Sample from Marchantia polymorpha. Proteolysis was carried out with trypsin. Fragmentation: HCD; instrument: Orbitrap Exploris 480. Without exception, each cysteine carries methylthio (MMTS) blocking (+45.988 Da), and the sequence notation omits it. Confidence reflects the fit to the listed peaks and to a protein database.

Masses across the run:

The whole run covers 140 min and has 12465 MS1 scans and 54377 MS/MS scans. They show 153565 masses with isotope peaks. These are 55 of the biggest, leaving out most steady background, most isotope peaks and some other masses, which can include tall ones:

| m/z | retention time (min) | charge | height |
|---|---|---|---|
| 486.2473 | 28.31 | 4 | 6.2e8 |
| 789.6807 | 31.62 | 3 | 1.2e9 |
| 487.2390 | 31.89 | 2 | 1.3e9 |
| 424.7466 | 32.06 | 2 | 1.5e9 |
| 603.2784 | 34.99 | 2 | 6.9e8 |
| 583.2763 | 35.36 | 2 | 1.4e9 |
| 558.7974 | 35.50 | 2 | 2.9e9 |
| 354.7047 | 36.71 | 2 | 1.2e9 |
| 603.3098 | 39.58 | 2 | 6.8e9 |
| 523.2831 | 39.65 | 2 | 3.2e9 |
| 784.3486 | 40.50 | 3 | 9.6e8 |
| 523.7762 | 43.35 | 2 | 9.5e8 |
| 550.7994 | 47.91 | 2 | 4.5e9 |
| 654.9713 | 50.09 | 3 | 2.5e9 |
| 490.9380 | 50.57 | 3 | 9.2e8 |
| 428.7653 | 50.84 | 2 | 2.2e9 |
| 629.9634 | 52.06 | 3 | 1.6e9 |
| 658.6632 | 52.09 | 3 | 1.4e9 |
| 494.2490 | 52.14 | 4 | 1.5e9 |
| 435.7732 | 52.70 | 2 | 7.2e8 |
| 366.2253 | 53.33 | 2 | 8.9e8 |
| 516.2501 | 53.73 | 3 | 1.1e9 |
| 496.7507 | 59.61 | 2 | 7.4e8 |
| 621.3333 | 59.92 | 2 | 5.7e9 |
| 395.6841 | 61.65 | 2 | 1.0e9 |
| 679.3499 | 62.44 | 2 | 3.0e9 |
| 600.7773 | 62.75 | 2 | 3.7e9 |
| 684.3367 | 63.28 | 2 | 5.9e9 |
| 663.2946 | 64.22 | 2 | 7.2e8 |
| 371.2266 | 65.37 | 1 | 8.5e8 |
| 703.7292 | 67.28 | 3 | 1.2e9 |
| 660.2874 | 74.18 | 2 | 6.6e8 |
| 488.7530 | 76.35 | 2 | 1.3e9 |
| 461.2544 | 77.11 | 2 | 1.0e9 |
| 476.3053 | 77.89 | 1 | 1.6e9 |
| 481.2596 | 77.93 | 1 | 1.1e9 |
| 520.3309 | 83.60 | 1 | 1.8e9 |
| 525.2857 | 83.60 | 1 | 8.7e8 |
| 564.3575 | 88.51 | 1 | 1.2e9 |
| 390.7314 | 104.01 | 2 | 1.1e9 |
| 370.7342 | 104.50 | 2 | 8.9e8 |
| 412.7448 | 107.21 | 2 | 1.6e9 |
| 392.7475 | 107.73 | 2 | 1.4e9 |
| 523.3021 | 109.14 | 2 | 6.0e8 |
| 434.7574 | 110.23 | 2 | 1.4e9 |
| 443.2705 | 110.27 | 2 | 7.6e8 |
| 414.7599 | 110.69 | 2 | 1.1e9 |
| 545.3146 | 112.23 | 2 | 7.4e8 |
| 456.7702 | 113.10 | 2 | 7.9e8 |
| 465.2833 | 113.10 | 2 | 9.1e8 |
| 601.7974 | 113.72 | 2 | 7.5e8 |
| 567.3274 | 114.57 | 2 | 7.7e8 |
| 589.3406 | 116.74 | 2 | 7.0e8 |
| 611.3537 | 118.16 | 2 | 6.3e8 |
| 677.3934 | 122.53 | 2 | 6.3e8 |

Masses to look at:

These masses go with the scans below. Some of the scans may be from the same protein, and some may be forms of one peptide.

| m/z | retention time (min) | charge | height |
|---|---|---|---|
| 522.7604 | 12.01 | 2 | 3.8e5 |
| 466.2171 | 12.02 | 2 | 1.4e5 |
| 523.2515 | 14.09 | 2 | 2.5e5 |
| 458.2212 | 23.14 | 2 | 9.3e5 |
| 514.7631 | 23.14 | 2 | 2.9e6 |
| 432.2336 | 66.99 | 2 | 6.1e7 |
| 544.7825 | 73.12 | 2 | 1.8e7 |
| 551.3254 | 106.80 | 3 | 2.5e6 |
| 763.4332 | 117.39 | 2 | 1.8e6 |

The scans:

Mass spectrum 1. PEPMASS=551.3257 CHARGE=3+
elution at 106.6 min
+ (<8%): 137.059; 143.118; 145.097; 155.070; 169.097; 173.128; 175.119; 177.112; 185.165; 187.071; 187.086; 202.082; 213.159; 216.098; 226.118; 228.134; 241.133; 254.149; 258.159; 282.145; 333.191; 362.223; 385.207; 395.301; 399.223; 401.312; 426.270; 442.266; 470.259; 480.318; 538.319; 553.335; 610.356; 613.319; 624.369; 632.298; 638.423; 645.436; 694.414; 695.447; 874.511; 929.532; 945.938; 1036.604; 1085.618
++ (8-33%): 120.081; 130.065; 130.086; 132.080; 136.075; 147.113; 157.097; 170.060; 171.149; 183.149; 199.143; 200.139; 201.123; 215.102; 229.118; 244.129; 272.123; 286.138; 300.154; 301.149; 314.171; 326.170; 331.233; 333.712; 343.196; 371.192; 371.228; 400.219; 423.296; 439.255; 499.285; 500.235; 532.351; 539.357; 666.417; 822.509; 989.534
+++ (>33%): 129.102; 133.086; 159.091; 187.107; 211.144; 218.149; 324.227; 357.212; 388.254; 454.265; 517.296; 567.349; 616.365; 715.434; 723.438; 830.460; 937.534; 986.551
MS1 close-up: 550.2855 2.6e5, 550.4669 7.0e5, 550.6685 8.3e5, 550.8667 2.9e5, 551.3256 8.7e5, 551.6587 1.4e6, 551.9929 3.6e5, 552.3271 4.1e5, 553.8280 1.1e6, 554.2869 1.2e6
Ranked matches:
  KDPIIVGVDVVEGIAK (confidence 0.99)
Assigned peaks:
| m/z | ion |
|---|---|
| 129.102 | y1-H2O |
| 130.086 | y1-NH3 |
| 147.113 | y1 |
| 157.097 | int VG |
| 171.149 | int VV-CO |
| 183.149 | int PI-CO |
| 185.165 | int IV-CO |
| 187.071 | int EG |
| 187.107 | int VD-CO |
| 199.143 | int VV |
| 200.139 | y2-H2O |
| 201.123 | y2-NH3 |
| 211.144 | int PI |
| 213.159 | int IV |
| 215.102 | int VD |
| 218.149 | y2 |
| 226.118 | b2-H2O |
| 229.118 | int VE |
| 244.129 | b2 |
| 272.123 | int GVD |
| 282.145 | int EGI-H2O |
| 286.138 | int VEG |
| 300.154 | int EGI |
| 314.171 | int VDV |
| 324.227 | int PII |
| 326.170 | int DPI |
| 331.233 | y3 |
| 333.712 | b6^2 |
| 362.223 | b7^2 |
| 371.192 | int VGVD |
| 371.228 | y4-NH3 |
| 385.207 | int VVEG |
| 388.254 | y4 |
| 399.223 | int VEGI |
| 423.296 | int PIIV |
| 426.270 | a4 |
| 439.255 | int DPII |
| 454.265 | b4 |
| 480.318 | int PIIVG |
| 499.285 | y5-H2O |
| 517.296 | y5 |
| 539.357 | a5 |
| 567.349 | b5 |
| 616.365 | y6 |
| 638.423 | a6 |
| 666.417 | b6 |
| 695.447 | a7 |
| 715.434 | y7 |
| 723.438 | b7 |
| 822.509 | b8 |
| 830.460 | y8 |
| 929.532 | y9 |
| 937.534 | b9 |
| 986.551 | y10 |
| 1036.604 | b10 |
| 1085.618 | y11 |

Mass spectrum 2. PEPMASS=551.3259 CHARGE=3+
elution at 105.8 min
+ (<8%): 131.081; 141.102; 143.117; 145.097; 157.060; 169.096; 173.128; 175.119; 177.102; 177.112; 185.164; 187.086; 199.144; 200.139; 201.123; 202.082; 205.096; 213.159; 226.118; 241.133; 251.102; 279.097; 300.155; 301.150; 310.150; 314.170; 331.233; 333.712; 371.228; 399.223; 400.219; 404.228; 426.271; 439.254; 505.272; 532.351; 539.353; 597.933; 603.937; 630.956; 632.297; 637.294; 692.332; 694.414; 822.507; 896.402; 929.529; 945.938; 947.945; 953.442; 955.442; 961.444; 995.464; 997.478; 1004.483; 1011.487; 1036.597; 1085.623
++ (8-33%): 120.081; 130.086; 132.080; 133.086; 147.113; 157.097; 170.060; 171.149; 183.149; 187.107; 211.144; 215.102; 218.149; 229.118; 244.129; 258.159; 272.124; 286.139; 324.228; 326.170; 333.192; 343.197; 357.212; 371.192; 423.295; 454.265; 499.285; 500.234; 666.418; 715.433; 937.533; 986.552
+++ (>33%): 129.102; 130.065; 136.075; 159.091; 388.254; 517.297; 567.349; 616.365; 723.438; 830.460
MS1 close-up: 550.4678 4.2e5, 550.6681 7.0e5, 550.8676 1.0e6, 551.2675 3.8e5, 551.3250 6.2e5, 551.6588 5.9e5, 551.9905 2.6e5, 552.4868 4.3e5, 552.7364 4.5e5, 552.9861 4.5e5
Same precursor as scan 1. Shared peaks include scan 1's y4, y5, y6, y7, y8, y9, y10 and y11.
Ranked matches:
  KDPIIVGVDVVEGIAK (confidence 0.99)
Assigned peaks:
| m/z | ion |
|---|---|
| 129.102 | y1-H2O |
| 130.086 | y1-NH3 |
| 147.113 | y1 |
| 157.097 | int VG |
| 171.149 | int VV-CO |
| 183.149 | int PI-CO |
| 185.164 | int IV-CO |
| 187.107 | int VD-CO |
| 199.144 | int VV |
| 200.139 | y2-H2O |
| 201.123 | y2-NH3 |
| 211.144 | int PI |
| 213.159 | int IV |
| 215.102 | int VD |
| 218.149 | y2 |
| 226.118 | b2-H2O |
| 229.118 | int VE |
| 244.129 | b2 |
| 272.124 | int GVD |
| 286.139 | int VEG |
| 300.155 | int EGI |
| 314.170 | int VDV |
| 324.228 | int PII |
| 326.170 | int DPI |
| 331.233 | y3 |
| 333.712 | b6^2 |
| 371.192 | int VGVD |
| 371.228 | y4-NH3 |
| 388.254 | y4 |
| 399.223 | int VEGI |
| 423.295 | int PIIV |
| 426.271 | a4 |
| 439.254 | int DPII |
| 454.265 | b4 |
| 499.285 | y5-H2O |
| 517.297 | y5 |
| 539.353 | a5 |
| 567.349 | b5 |
| 616.365 | y6 |
| 666.418 | b6 |
| 715.433 | y7 |
| 723.438 | b7 |
| 822.507 | b8 |
| 830.460 | y8 |
| 929.529 | y9 |
| 937.533 | b9 |
| 986.552 | y10 |
| 1036.597 | b10 |
| 1085.623 | y11 |

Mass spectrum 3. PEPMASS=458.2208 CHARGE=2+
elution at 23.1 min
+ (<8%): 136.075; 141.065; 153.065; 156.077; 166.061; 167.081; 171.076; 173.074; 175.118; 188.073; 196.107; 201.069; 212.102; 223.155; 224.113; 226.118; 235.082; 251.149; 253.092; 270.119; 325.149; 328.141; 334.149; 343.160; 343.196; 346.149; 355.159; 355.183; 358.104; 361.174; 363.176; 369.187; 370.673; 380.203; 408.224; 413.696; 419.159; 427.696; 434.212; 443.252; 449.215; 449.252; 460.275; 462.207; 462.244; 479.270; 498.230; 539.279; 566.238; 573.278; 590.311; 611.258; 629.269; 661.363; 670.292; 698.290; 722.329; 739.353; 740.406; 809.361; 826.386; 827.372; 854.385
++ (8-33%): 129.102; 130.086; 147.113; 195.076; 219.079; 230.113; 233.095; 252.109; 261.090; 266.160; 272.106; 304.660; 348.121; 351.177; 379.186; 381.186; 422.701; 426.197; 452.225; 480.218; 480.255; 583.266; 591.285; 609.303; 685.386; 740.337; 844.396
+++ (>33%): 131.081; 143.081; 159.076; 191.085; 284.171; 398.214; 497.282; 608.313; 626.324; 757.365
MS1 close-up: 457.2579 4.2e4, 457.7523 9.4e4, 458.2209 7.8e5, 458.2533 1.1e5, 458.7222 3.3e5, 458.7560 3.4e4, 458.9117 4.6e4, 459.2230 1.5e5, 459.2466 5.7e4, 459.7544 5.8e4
Ranked matches:
  ASMEVNHK (confidence 0.99)
Assigned peaks:
| m/z | ion |
|---|---|
| 129.102 | y1-H2O |
| 130.086 | y1-NH3 |
| 131.081 | a2 |
| 141.065 | b2-H2O |
| 147.113 | y1 |
| 159.076 | b2 |
| 191.085 | int SM-CO |
| 201.069 | int SM-H2O |
| 219.079 | int SM |
| 224.113 | int NH-CO |
| 233.095 | int ME-CO |
| 252.109 | int NH |
| 261.090 | int ME |
| 266.160 | y2-H2O |
| 272.106 | b3-H2O |
| 284.171 | y2 |
| 304.660 | y5-H2O^2 |
| 325.149 | int EVN-H2O |
| 343.160 | int EVN |
| 348.121 | int SME |
| 351.177 | int VNH |
| 370.673 | y6-NH3^2 |
| 379.186 | y6^2 |
| 380.203 | y3-H2O |
| 381.186 | y3-NH3 |
| 398.214 | y3 |
| 413.696 | y7-H2O^2 |
| 419.159 | b4 |
| 422.701 | y7^2 |
| 449.215 | precursor-H2O^2 |
| 479.270 | y4-H2O |
| 480.218 | int EVNH |
| 480.255 | y4-NH3 |
| 497.282 | y4 |
| 608.313 | y5-H2O |
| 609.303 | y5-NH3 |
| 626.324 | y5 |
| 739.353 | y6-H2O |
| 740.337 | y6-NH3 |
| 757.365 | y6 |
| 826.386 | y7-H2O |
| 827.372 | y7-NH3 |
| 844.396 | y7 |

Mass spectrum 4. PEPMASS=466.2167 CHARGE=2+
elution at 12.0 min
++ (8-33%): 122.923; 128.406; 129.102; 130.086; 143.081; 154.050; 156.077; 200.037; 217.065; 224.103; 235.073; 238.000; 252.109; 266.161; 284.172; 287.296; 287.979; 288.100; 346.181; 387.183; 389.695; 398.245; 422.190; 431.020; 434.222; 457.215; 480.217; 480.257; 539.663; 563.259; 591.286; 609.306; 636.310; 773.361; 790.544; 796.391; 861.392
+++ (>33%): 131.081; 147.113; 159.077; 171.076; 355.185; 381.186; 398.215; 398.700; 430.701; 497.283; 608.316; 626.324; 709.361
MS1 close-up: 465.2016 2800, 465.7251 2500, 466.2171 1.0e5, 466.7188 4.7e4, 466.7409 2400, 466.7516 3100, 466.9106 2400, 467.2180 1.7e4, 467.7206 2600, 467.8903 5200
Compared with scan 3, the neutral mass is about 15.99 Da heavier. The peaks in common include scan 3's b2, y1, y2, y3, y4 and y5. Moved by the same mass, divided by the ion's charge: that scan's y6 to 773.361, y6^2 to 387.183, y7^2 to 430.701.
Ranked matches:
  ASM[Oxidation]EVNHK (confidence 0.99)
Assigned peaks:
| m/z | ion |
|---|---|
| 129.102 | y1-H2O |
| 130.086 | y1-NH3 |
| 131.081 | a2 |
| 147.113 | y1 |
| 159.077 | b2 |
| 217.065 | int SM[Oxidation]-H2O |
| 235.073 | int SM[Oxidation] |
| 252.109 | int NH |
| 266.161 | y2-H2O |
| 284.172 | y2 |
| 288.100 | b3-H2O |
| 355.185 | y6-CH4SO^2 |
| 381.186 | y3-NH3 |
| 387.183 | y6^2 |
| 398.215 | y3 |
| 398.700 | y7-CH4SO^2 |
| 422.190 | y7-NH3^2 |
| 430.701 | y7^2 |
| 434.222 | precursor-CH4SO^2 |
| 457.215 | precursor-H2O^2 |
| 480.217 | int EVNH |
| 480.257 | y4-NH3 |
| 497.283 | y4 |
| 608.316 | y5-H2O |
| 626.324 | y5 |
| 709.361 | y6-CH4SO |
| 773.361 | y6 |
| 796.391 | y7-CH4SO |

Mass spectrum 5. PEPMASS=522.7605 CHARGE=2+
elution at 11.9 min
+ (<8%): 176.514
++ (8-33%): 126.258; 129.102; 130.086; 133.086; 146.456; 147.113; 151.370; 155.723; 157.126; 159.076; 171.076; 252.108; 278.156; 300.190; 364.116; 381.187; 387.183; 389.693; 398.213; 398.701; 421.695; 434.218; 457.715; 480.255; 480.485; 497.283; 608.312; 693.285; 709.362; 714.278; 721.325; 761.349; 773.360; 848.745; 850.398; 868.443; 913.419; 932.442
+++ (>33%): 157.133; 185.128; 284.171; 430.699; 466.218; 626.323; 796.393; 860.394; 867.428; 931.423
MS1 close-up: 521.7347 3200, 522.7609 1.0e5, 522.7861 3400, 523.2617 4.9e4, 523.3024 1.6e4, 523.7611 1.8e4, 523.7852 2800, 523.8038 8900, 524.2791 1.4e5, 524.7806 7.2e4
Compared with scan 4, the neutral mass is about 113.09 Da heavier. The two peak together, so the shorter may have broken off the longer in the ion source. Recurring here: that scan's y1, y2, y3, y4, y5, y6, y6^2 and y7^2.
Ranked matches:
  IASM[Oxidation]EVNHK (confidence 0.99)
Assigned peaks:
| m/z | ion |
|---|---|
| 129.102 | y1-H2O |
| 130.086 | y1-NH3 |
| 147.113 | y1 |
| 157.133 | a2 |
| 159.076 | int AS |
| 185.128 | b2 |
| 252.108 | int NH |
| 284.171 | y2 |
| 364.116 | int SM[Oxidation]E |
| 381.187 | y3-NH3 |
| 387.183 | y6^2 |
| 398.213 | y3 |
| 398.701 | y7-CH4SO^2 |
| 421.695 | y7-H2O^2 |
| 430.699 | y7^2 |
| 434.218 | y8-CH4SO^2 |
| 466.218 | y8^2 |
| 480.255 | y4-NH3 |
| 497.283 | y4 |
| 608.312 | y5-H2O |
| 626.323 | y5 |
| 709.362 | y6-CH4SO |
| 761.349 | b7 |
| 773.360 | y6 |
| 796.393 | y7-CH4SO |
| 860.394 | y7 |
| 867.428 | y8-CH4SO |
| 913.419 | y8-H2O |
| 931.423 | y8 |

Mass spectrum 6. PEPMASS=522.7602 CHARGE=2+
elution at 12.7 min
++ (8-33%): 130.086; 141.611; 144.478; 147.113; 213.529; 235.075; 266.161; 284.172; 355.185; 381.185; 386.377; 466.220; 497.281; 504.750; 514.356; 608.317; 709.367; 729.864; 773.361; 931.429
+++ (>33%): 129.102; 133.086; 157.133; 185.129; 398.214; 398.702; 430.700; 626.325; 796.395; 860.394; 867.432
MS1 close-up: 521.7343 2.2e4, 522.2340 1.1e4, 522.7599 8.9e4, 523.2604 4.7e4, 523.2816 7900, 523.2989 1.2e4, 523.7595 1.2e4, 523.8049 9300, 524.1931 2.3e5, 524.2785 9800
Same precursor as scan 5. Recurring here: scan 5's y3, y4, y5, y6, y7, y7^2, y8 and y8^2.
Ranked matches:
  IASM[Oxidation]EVNHK (confidence 0.99)
Assigned peaks:
| m/z | ion |
|---|---|
| 129.102 | y1-H2O |
| 130.086 | y1-NH3 |
| 147.113 | y1 |
| 157.133 | a2 |
| 185.129 | b2 |
| 235.075 | int SM[Oxidation] |
| 266.161 | y2-H2O |
| 284.172 | y2 |
| 381.185 | y3-NH3 |
| 398.214 | y3 |
| 398.702 | y7-CH4SO^2 |
| 430.700 | y7^2 |
| 466.220 | y8^2 |
| 497.281 | y4 |
| 608.317 | y5-H2O |
| 626.325 | y5 |
| 709.367 | y6-CH4SO |
| 773.361 | y6 |
| 796.395 | y7-CH4SO |
| 860.394 | y7 |
| 867.432 | y8-CH4SO |
| 931.429 | y8 |

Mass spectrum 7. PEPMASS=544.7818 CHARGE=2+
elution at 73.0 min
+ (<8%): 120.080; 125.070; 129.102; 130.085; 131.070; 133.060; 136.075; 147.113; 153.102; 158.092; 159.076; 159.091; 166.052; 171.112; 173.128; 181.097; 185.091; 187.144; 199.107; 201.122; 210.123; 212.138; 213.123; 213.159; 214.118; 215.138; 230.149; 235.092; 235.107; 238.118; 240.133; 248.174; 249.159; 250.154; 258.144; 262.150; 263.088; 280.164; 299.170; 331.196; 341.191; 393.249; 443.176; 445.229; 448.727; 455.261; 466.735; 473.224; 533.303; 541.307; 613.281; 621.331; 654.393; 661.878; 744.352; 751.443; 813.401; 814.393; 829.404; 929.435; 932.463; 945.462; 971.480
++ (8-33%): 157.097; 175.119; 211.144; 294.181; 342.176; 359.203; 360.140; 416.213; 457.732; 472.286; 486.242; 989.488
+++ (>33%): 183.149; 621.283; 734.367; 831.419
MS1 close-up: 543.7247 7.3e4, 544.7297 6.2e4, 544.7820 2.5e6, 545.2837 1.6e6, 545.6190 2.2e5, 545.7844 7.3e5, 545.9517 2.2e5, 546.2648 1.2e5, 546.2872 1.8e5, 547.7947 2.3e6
Ranked matches:
  VGTPLCIPSR (confidence 0.99)
Assigned peaks:
| m/z | ion |
|---|---|
| 129.102 | a2 |
| 157.097 | b2 |
| 158.092 | y1-NH3 |
| 159.076 | int GT |
| 171.112 | int TP-CO |
| 175.119 | y1 |
| 181.097 | int TP-H2O |
| 183.149 | int PL-CO |
| 185.091 | int PS |
| 199.107 | int TP |
| 211.144 | int PL |
| 230.149 | a3 |
| 235.092 | int LC-CO |
| 240.133 | b3-H2O |
| 258.144 | b3 |
| 262.150 | y2 |
| 263.088 | int LC |
| 341.191 | y3-H2O |
| 342.176 | y3-NH3 |
| 359.203 | y3 |
| 360.140 | int PLC |
| 416.213 | y7^2 |
| 455.261 | y4-NH3 |
| 457.732 | y8-H2O^2 |
| 466.735 | y8^2 |
| 472.286 | y4 |
| 473.224 | int PLCI |
| 486.242 | y9-H2O^2 |
| 621.283 | y5 |
| 734.367 | y6 |
| 813.401 | y7-H2O |
| 814.393 | y7-NH3 |
| 831.419 | y7 |
| 932.463 | y8 |
| 971.480 | y9-H2O |
| 989.488 | y9 |

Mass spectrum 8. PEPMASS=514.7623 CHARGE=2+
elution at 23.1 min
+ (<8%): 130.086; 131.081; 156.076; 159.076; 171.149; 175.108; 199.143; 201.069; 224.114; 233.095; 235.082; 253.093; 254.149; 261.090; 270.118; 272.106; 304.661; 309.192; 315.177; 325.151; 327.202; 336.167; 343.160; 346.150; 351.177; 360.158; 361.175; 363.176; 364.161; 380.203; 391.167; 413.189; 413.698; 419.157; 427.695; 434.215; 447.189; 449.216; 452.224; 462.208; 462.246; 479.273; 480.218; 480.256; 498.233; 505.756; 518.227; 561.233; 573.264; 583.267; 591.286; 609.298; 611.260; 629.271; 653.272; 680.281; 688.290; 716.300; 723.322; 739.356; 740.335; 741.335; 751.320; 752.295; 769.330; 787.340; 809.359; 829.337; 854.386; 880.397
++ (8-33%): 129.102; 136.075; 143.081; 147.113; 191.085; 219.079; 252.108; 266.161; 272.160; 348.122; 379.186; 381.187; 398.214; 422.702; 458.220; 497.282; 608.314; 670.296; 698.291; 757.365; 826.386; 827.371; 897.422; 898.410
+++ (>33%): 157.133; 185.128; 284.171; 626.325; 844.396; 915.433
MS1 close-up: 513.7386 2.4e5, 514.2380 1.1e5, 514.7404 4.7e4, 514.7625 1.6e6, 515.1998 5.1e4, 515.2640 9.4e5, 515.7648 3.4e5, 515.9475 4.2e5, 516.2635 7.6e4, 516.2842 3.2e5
Compared with scan 6, the neutral mass is about 16.00 Da lighter. Shared peaks include scan 6's b2, y1, y2, y3, y4 and y5. Shifted by that mass, divided by the ion's charge: that scan's y6 to 757.365, y7 to 844.396, y7^2 to 422.702, y8 to 915.433, y8^2 to 458.220.
Ranked matches:
  IASMEVNHK (confidence 0.99)
Assigned peaks:
| m/z | ion |
|---|---|
| 129.102 | y1-H2O |
| 130.086 | y1-NH3 |
| 131.081 | int AS-CO |
| 147.113 | y1 |
| 157.133 | a2 |
| 159.076 | int AS |
| 185.128 | b2 |
| 191.085 | int SM-CO |
| 201.069 | int SM-H2O |
| 219.079 | int SM |
| 224.114 | int NH-CO |
| 233.095 | int ME-CO |
| 252.108 | int NH |
| 254.149 | b3-H2O |
| 261.090 | int ME |
| 266.161 | y2-H2O |
| 272.160 | b3 |
| 284.171 | y2 |
| 304.661 | y5-H2O^2 |
| 325.151 | int EVN-H2O |
| 343.160 | int EVN |
| 348.122 | int SME |
| 351.177 | int VNH |
| 360.158 | int MEV |
| 379.186 | y6^2 |
| 380.203 | y3-H2O |
| 381.187 | y3-NH3 |
| 398.214 | y3 |
| 413.698 | y7-H2O^2 |
| 419.157 | int ASME |
| 422.702 | y7^2 |
| 447.189 | int SMEV |
| 449.216 | y8-H2O^2 |
| 458.220 | y8^2 |
| 479.273 | y4-H2O |
| 480.218 | int EVNH |
| 480.256 | y4-NH3 |
| 497.282 | y4 |
| 505.756 | precursor-H2O^2 |
| 608.314 | y5-H2O |
| 609.298 | y5-NH3 |
| 626.325 | y5 |
| 739.356 | y6-H2O |
| 740.335 | y6-NH3 |
| 757.365 | y6 |
| 826.386 | y7-H2O |
| 827.371 | y7-NH3 |
| 844.396 | y7 |
| 897.422 | y8-H2O |
| 898.410 | y8-NH3 |
| 915.433 | y8 |

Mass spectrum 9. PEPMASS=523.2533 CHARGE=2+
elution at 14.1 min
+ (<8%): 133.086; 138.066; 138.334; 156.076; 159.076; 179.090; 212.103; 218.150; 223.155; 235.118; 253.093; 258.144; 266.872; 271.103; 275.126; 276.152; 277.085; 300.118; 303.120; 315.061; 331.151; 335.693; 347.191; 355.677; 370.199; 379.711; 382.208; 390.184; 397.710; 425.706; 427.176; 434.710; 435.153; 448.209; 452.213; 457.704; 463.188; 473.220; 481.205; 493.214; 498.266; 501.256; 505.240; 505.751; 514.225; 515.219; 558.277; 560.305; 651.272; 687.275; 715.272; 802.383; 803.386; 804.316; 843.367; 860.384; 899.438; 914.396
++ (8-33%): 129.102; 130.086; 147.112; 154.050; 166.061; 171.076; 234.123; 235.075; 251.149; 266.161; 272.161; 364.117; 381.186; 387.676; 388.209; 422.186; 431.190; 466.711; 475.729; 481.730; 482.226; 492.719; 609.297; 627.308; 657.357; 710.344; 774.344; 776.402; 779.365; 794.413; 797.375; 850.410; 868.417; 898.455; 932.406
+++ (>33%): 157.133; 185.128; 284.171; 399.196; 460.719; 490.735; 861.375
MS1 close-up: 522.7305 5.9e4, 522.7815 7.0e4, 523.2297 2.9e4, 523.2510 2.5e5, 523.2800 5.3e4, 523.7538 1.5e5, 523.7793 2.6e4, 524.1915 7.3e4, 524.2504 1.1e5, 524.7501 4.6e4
Compared with scan 5, this peptide measures about 0.99 Da heavier. The peaks in common include scan 5's b2, y1 and y2. Shifted by that mass, divided by the ion's charge: scan 5's y3 to 399.196, y4 to 498.266, y5 to 627.308, y6 to 774.344, y6^2 to 387.676.
Ranked matches:
  IASM[Oxidation]EVN[Deamidated]HK (confidence 0.99)
Assigned peaks:
| m/z | ion |
|---|---|
| 129.102 | y1-H2O |
| 130.086 | y1-NH3 |
| 147.112 | y1 |
| 157.133 | a2 |
| 185.128 | b2 |
| 266.161 | y2-H2O |
| 272.161 | b3 |
| 284.171 | y2 |
| 355.677 | y6-CH4SO^2 |
| 364.117 | int SM[Oxidation]E |
| 381.186 | y3-H2O |
| 387.676 | y6^2 |
| 399.196 | y3 |
| 422.186 | y7-H2O^2 |
| 431.190 | y7^2 |
| 434.710 | y8-CH4SO^2 |
| 435.153 | int ASM[Oxidation]E |
| 457.704 | y8-H2O^2 |
| 463.188 | int SM[Oxidation]EV |
| 466.711 | y8^2 |
| 481.205 | int EVN[Deamidated]H |
| 498.266 | y4 |
| 609.297 | y5-H2O |
| 627.308 | y5 |
| 710.344 | y6-CH4SO |
| 774.344 | y6 |
| 797.375 | y7-CH4SO |
| 843.367 | y7-H2O |
| 861.375 | y7 |
| 868.417 | y8-CH4SO |
| 914.396 | y8-H2O |
| 932.406 | y8 |

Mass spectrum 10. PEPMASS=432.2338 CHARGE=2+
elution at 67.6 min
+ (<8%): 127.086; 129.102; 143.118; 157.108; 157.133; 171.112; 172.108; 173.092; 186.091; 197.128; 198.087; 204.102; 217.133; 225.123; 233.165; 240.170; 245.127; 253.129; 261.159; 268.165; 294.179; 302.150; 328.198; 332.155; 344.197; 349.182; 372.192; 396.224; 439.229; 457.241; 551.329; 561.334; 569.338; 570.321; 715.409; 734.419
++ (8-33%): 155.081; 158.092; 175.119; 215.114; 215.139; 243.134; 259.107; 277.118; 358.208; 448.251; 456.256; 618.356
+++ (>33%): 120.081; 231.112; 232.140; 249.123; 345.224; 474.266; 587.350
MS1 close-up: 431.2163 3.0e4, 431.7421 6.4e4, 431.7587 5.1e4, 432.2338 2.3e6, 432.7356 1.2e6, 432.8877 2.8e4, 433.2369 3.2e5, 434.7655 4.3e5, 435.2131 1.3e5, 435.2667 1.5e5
Ranked matches:
  EFIEIGR (confidence 0.99)
Assigned peaks:
| m/z | ion |
|---|---|
| 120.081 | immonium F |
| 143.118 | int IG-CO |
| 157.108 | y1-H2O |
| 158.092 | y1-NH3 |
| 171.112 | int IG |
| 175.119 | y1 |
| 215.114 | y2-NH3 |
| 215.139 | int IE-CO |
| 225.123 | int IE-H2O |
| 232.140 | y2 |
| 233.165 | int FI-CO |
| 243.134 | int IE |
| 249.123 | a2 |
| 259.107 | b2-H2O |
| 261.159 | int FI |
| 277.118 | b2 |
| 294.179 | y5^2 |
| 328.198 | y3-NH3 |
| 345.224 | y3 |
| 372.192 | b3-H2O |
| 456.256 | y4-H2O |
| 457.241 | y4-NH3 |
| 474.266 | y4 |
| 569.338 | y5-H2O |
| 570.321 | y5-NH3 |
| 587.350 | y5 |
| 734.419 | y6 |

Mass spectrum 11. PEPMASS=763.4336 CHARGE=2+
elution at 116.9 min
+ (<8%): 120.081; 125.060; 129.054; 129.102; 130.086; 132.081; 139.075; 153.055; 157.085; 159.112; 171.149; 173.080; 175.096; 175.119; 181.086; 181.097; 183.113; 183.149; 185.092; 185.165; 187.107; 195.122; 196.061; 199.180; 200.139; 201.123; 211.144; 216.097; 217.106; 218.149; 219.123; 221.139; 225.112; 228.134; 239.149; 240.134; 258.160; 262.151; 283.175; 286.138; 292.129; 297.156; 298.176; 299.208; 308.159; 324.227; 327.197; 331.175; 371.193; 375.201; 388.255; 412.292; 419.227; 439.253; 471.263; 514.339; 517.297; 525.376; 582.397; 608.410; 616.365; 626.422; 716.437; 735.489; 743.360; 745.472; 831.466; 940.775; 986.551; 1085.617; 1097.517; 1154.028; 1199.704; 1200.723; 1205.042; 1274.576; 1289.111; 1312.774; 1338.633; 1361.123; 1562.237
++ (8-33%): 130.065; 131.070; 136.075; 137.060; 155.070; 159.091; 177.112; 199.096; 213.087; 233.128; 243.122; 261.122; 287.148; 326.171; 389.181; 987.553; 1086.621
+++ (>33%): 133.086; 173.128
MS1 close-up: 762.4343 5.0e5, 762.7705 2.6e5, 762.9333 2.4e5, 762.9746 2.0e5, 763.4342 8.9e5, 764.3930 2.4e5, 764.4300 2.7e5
Ranked matches:
  DPIIVGVDVVEGIAK at M+2 (confidence 0.90)
Assigned peaks:
| m/z | ion |
|---|---|
| 129.102 | y1-H2O |
| 130.086 | y1-NH3 |
| 185.092 | a2 |
| 200.139 | y2-H2O |
| 201.123 | y2-NH3 |
| 213.087 | b2 |
| 218.149 | y2 |
| 298.176 | a3 |
| 308.159 | b3-H2O |
| 326.171 | b3 |
| 388.255 | y4 |
| 439.253 | b4 |
| 517.297 | y5 |
| 616.365 | y6 |
| 986.551 | y10 |
| 987.553 | y10 isotope |
| 1085.617 | y11 |
| 1086.621 | y11 isotope |

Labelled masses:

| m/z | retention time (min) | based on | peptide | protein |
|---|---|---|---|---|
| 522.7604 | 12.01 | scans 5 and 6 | IASM[Oxidation]EVNHK | Eukaryotic translation initiation factor 5B (A0A176VVP8) |
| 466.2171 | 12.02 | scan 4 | ASM[Oxidation]EVNHK | Eukaryotic translation initiation factor 5B (A0A176VVP8) |
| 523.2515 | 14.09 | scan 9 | IASM[Oxidation]EVN[Deamidated]HK | Eukaryotic translation initiation factor 5B (A0A176VVP8) |
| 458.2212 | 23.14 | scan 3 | ASMEVNHK | Eukaryotic translation initiation factor 5B (A0A176VVP8) |
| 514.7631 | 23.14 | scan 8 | IASMEVNHK | Eukaryotic translation initiation factor 5B (A0A176VVP8) |
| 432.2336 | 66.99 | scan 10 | EFIEIGR | Eukaryotic translation initiation factor 5B (A0A176VVP8) |
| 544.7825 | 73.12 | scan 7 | VGTPLCIPSR | Eukaryotic translation initiation factor 5B (A0A176VVP8) |
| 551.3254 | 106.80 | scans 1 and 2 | KDPIIVGVDVVEGIAK | Eukaryotic translation initiation factor 5B (A0A176VVP8) |
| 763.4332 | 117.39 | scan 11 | DPIIVGVDVVEGIAK at M+2 | Eukaryotic translation initiation factor 5B (A0A176VVP8) |

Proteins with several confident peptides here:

- Scans 1, 2, 3, 4, 5, 6, 7, 8, 9, 10 and 11: 6 peptides of Eukaryotic translation initiation factor 5B (AXG93_4242s1090, A0A176VVP8). These scans cover residues 1420-1461 of its 1601 residues.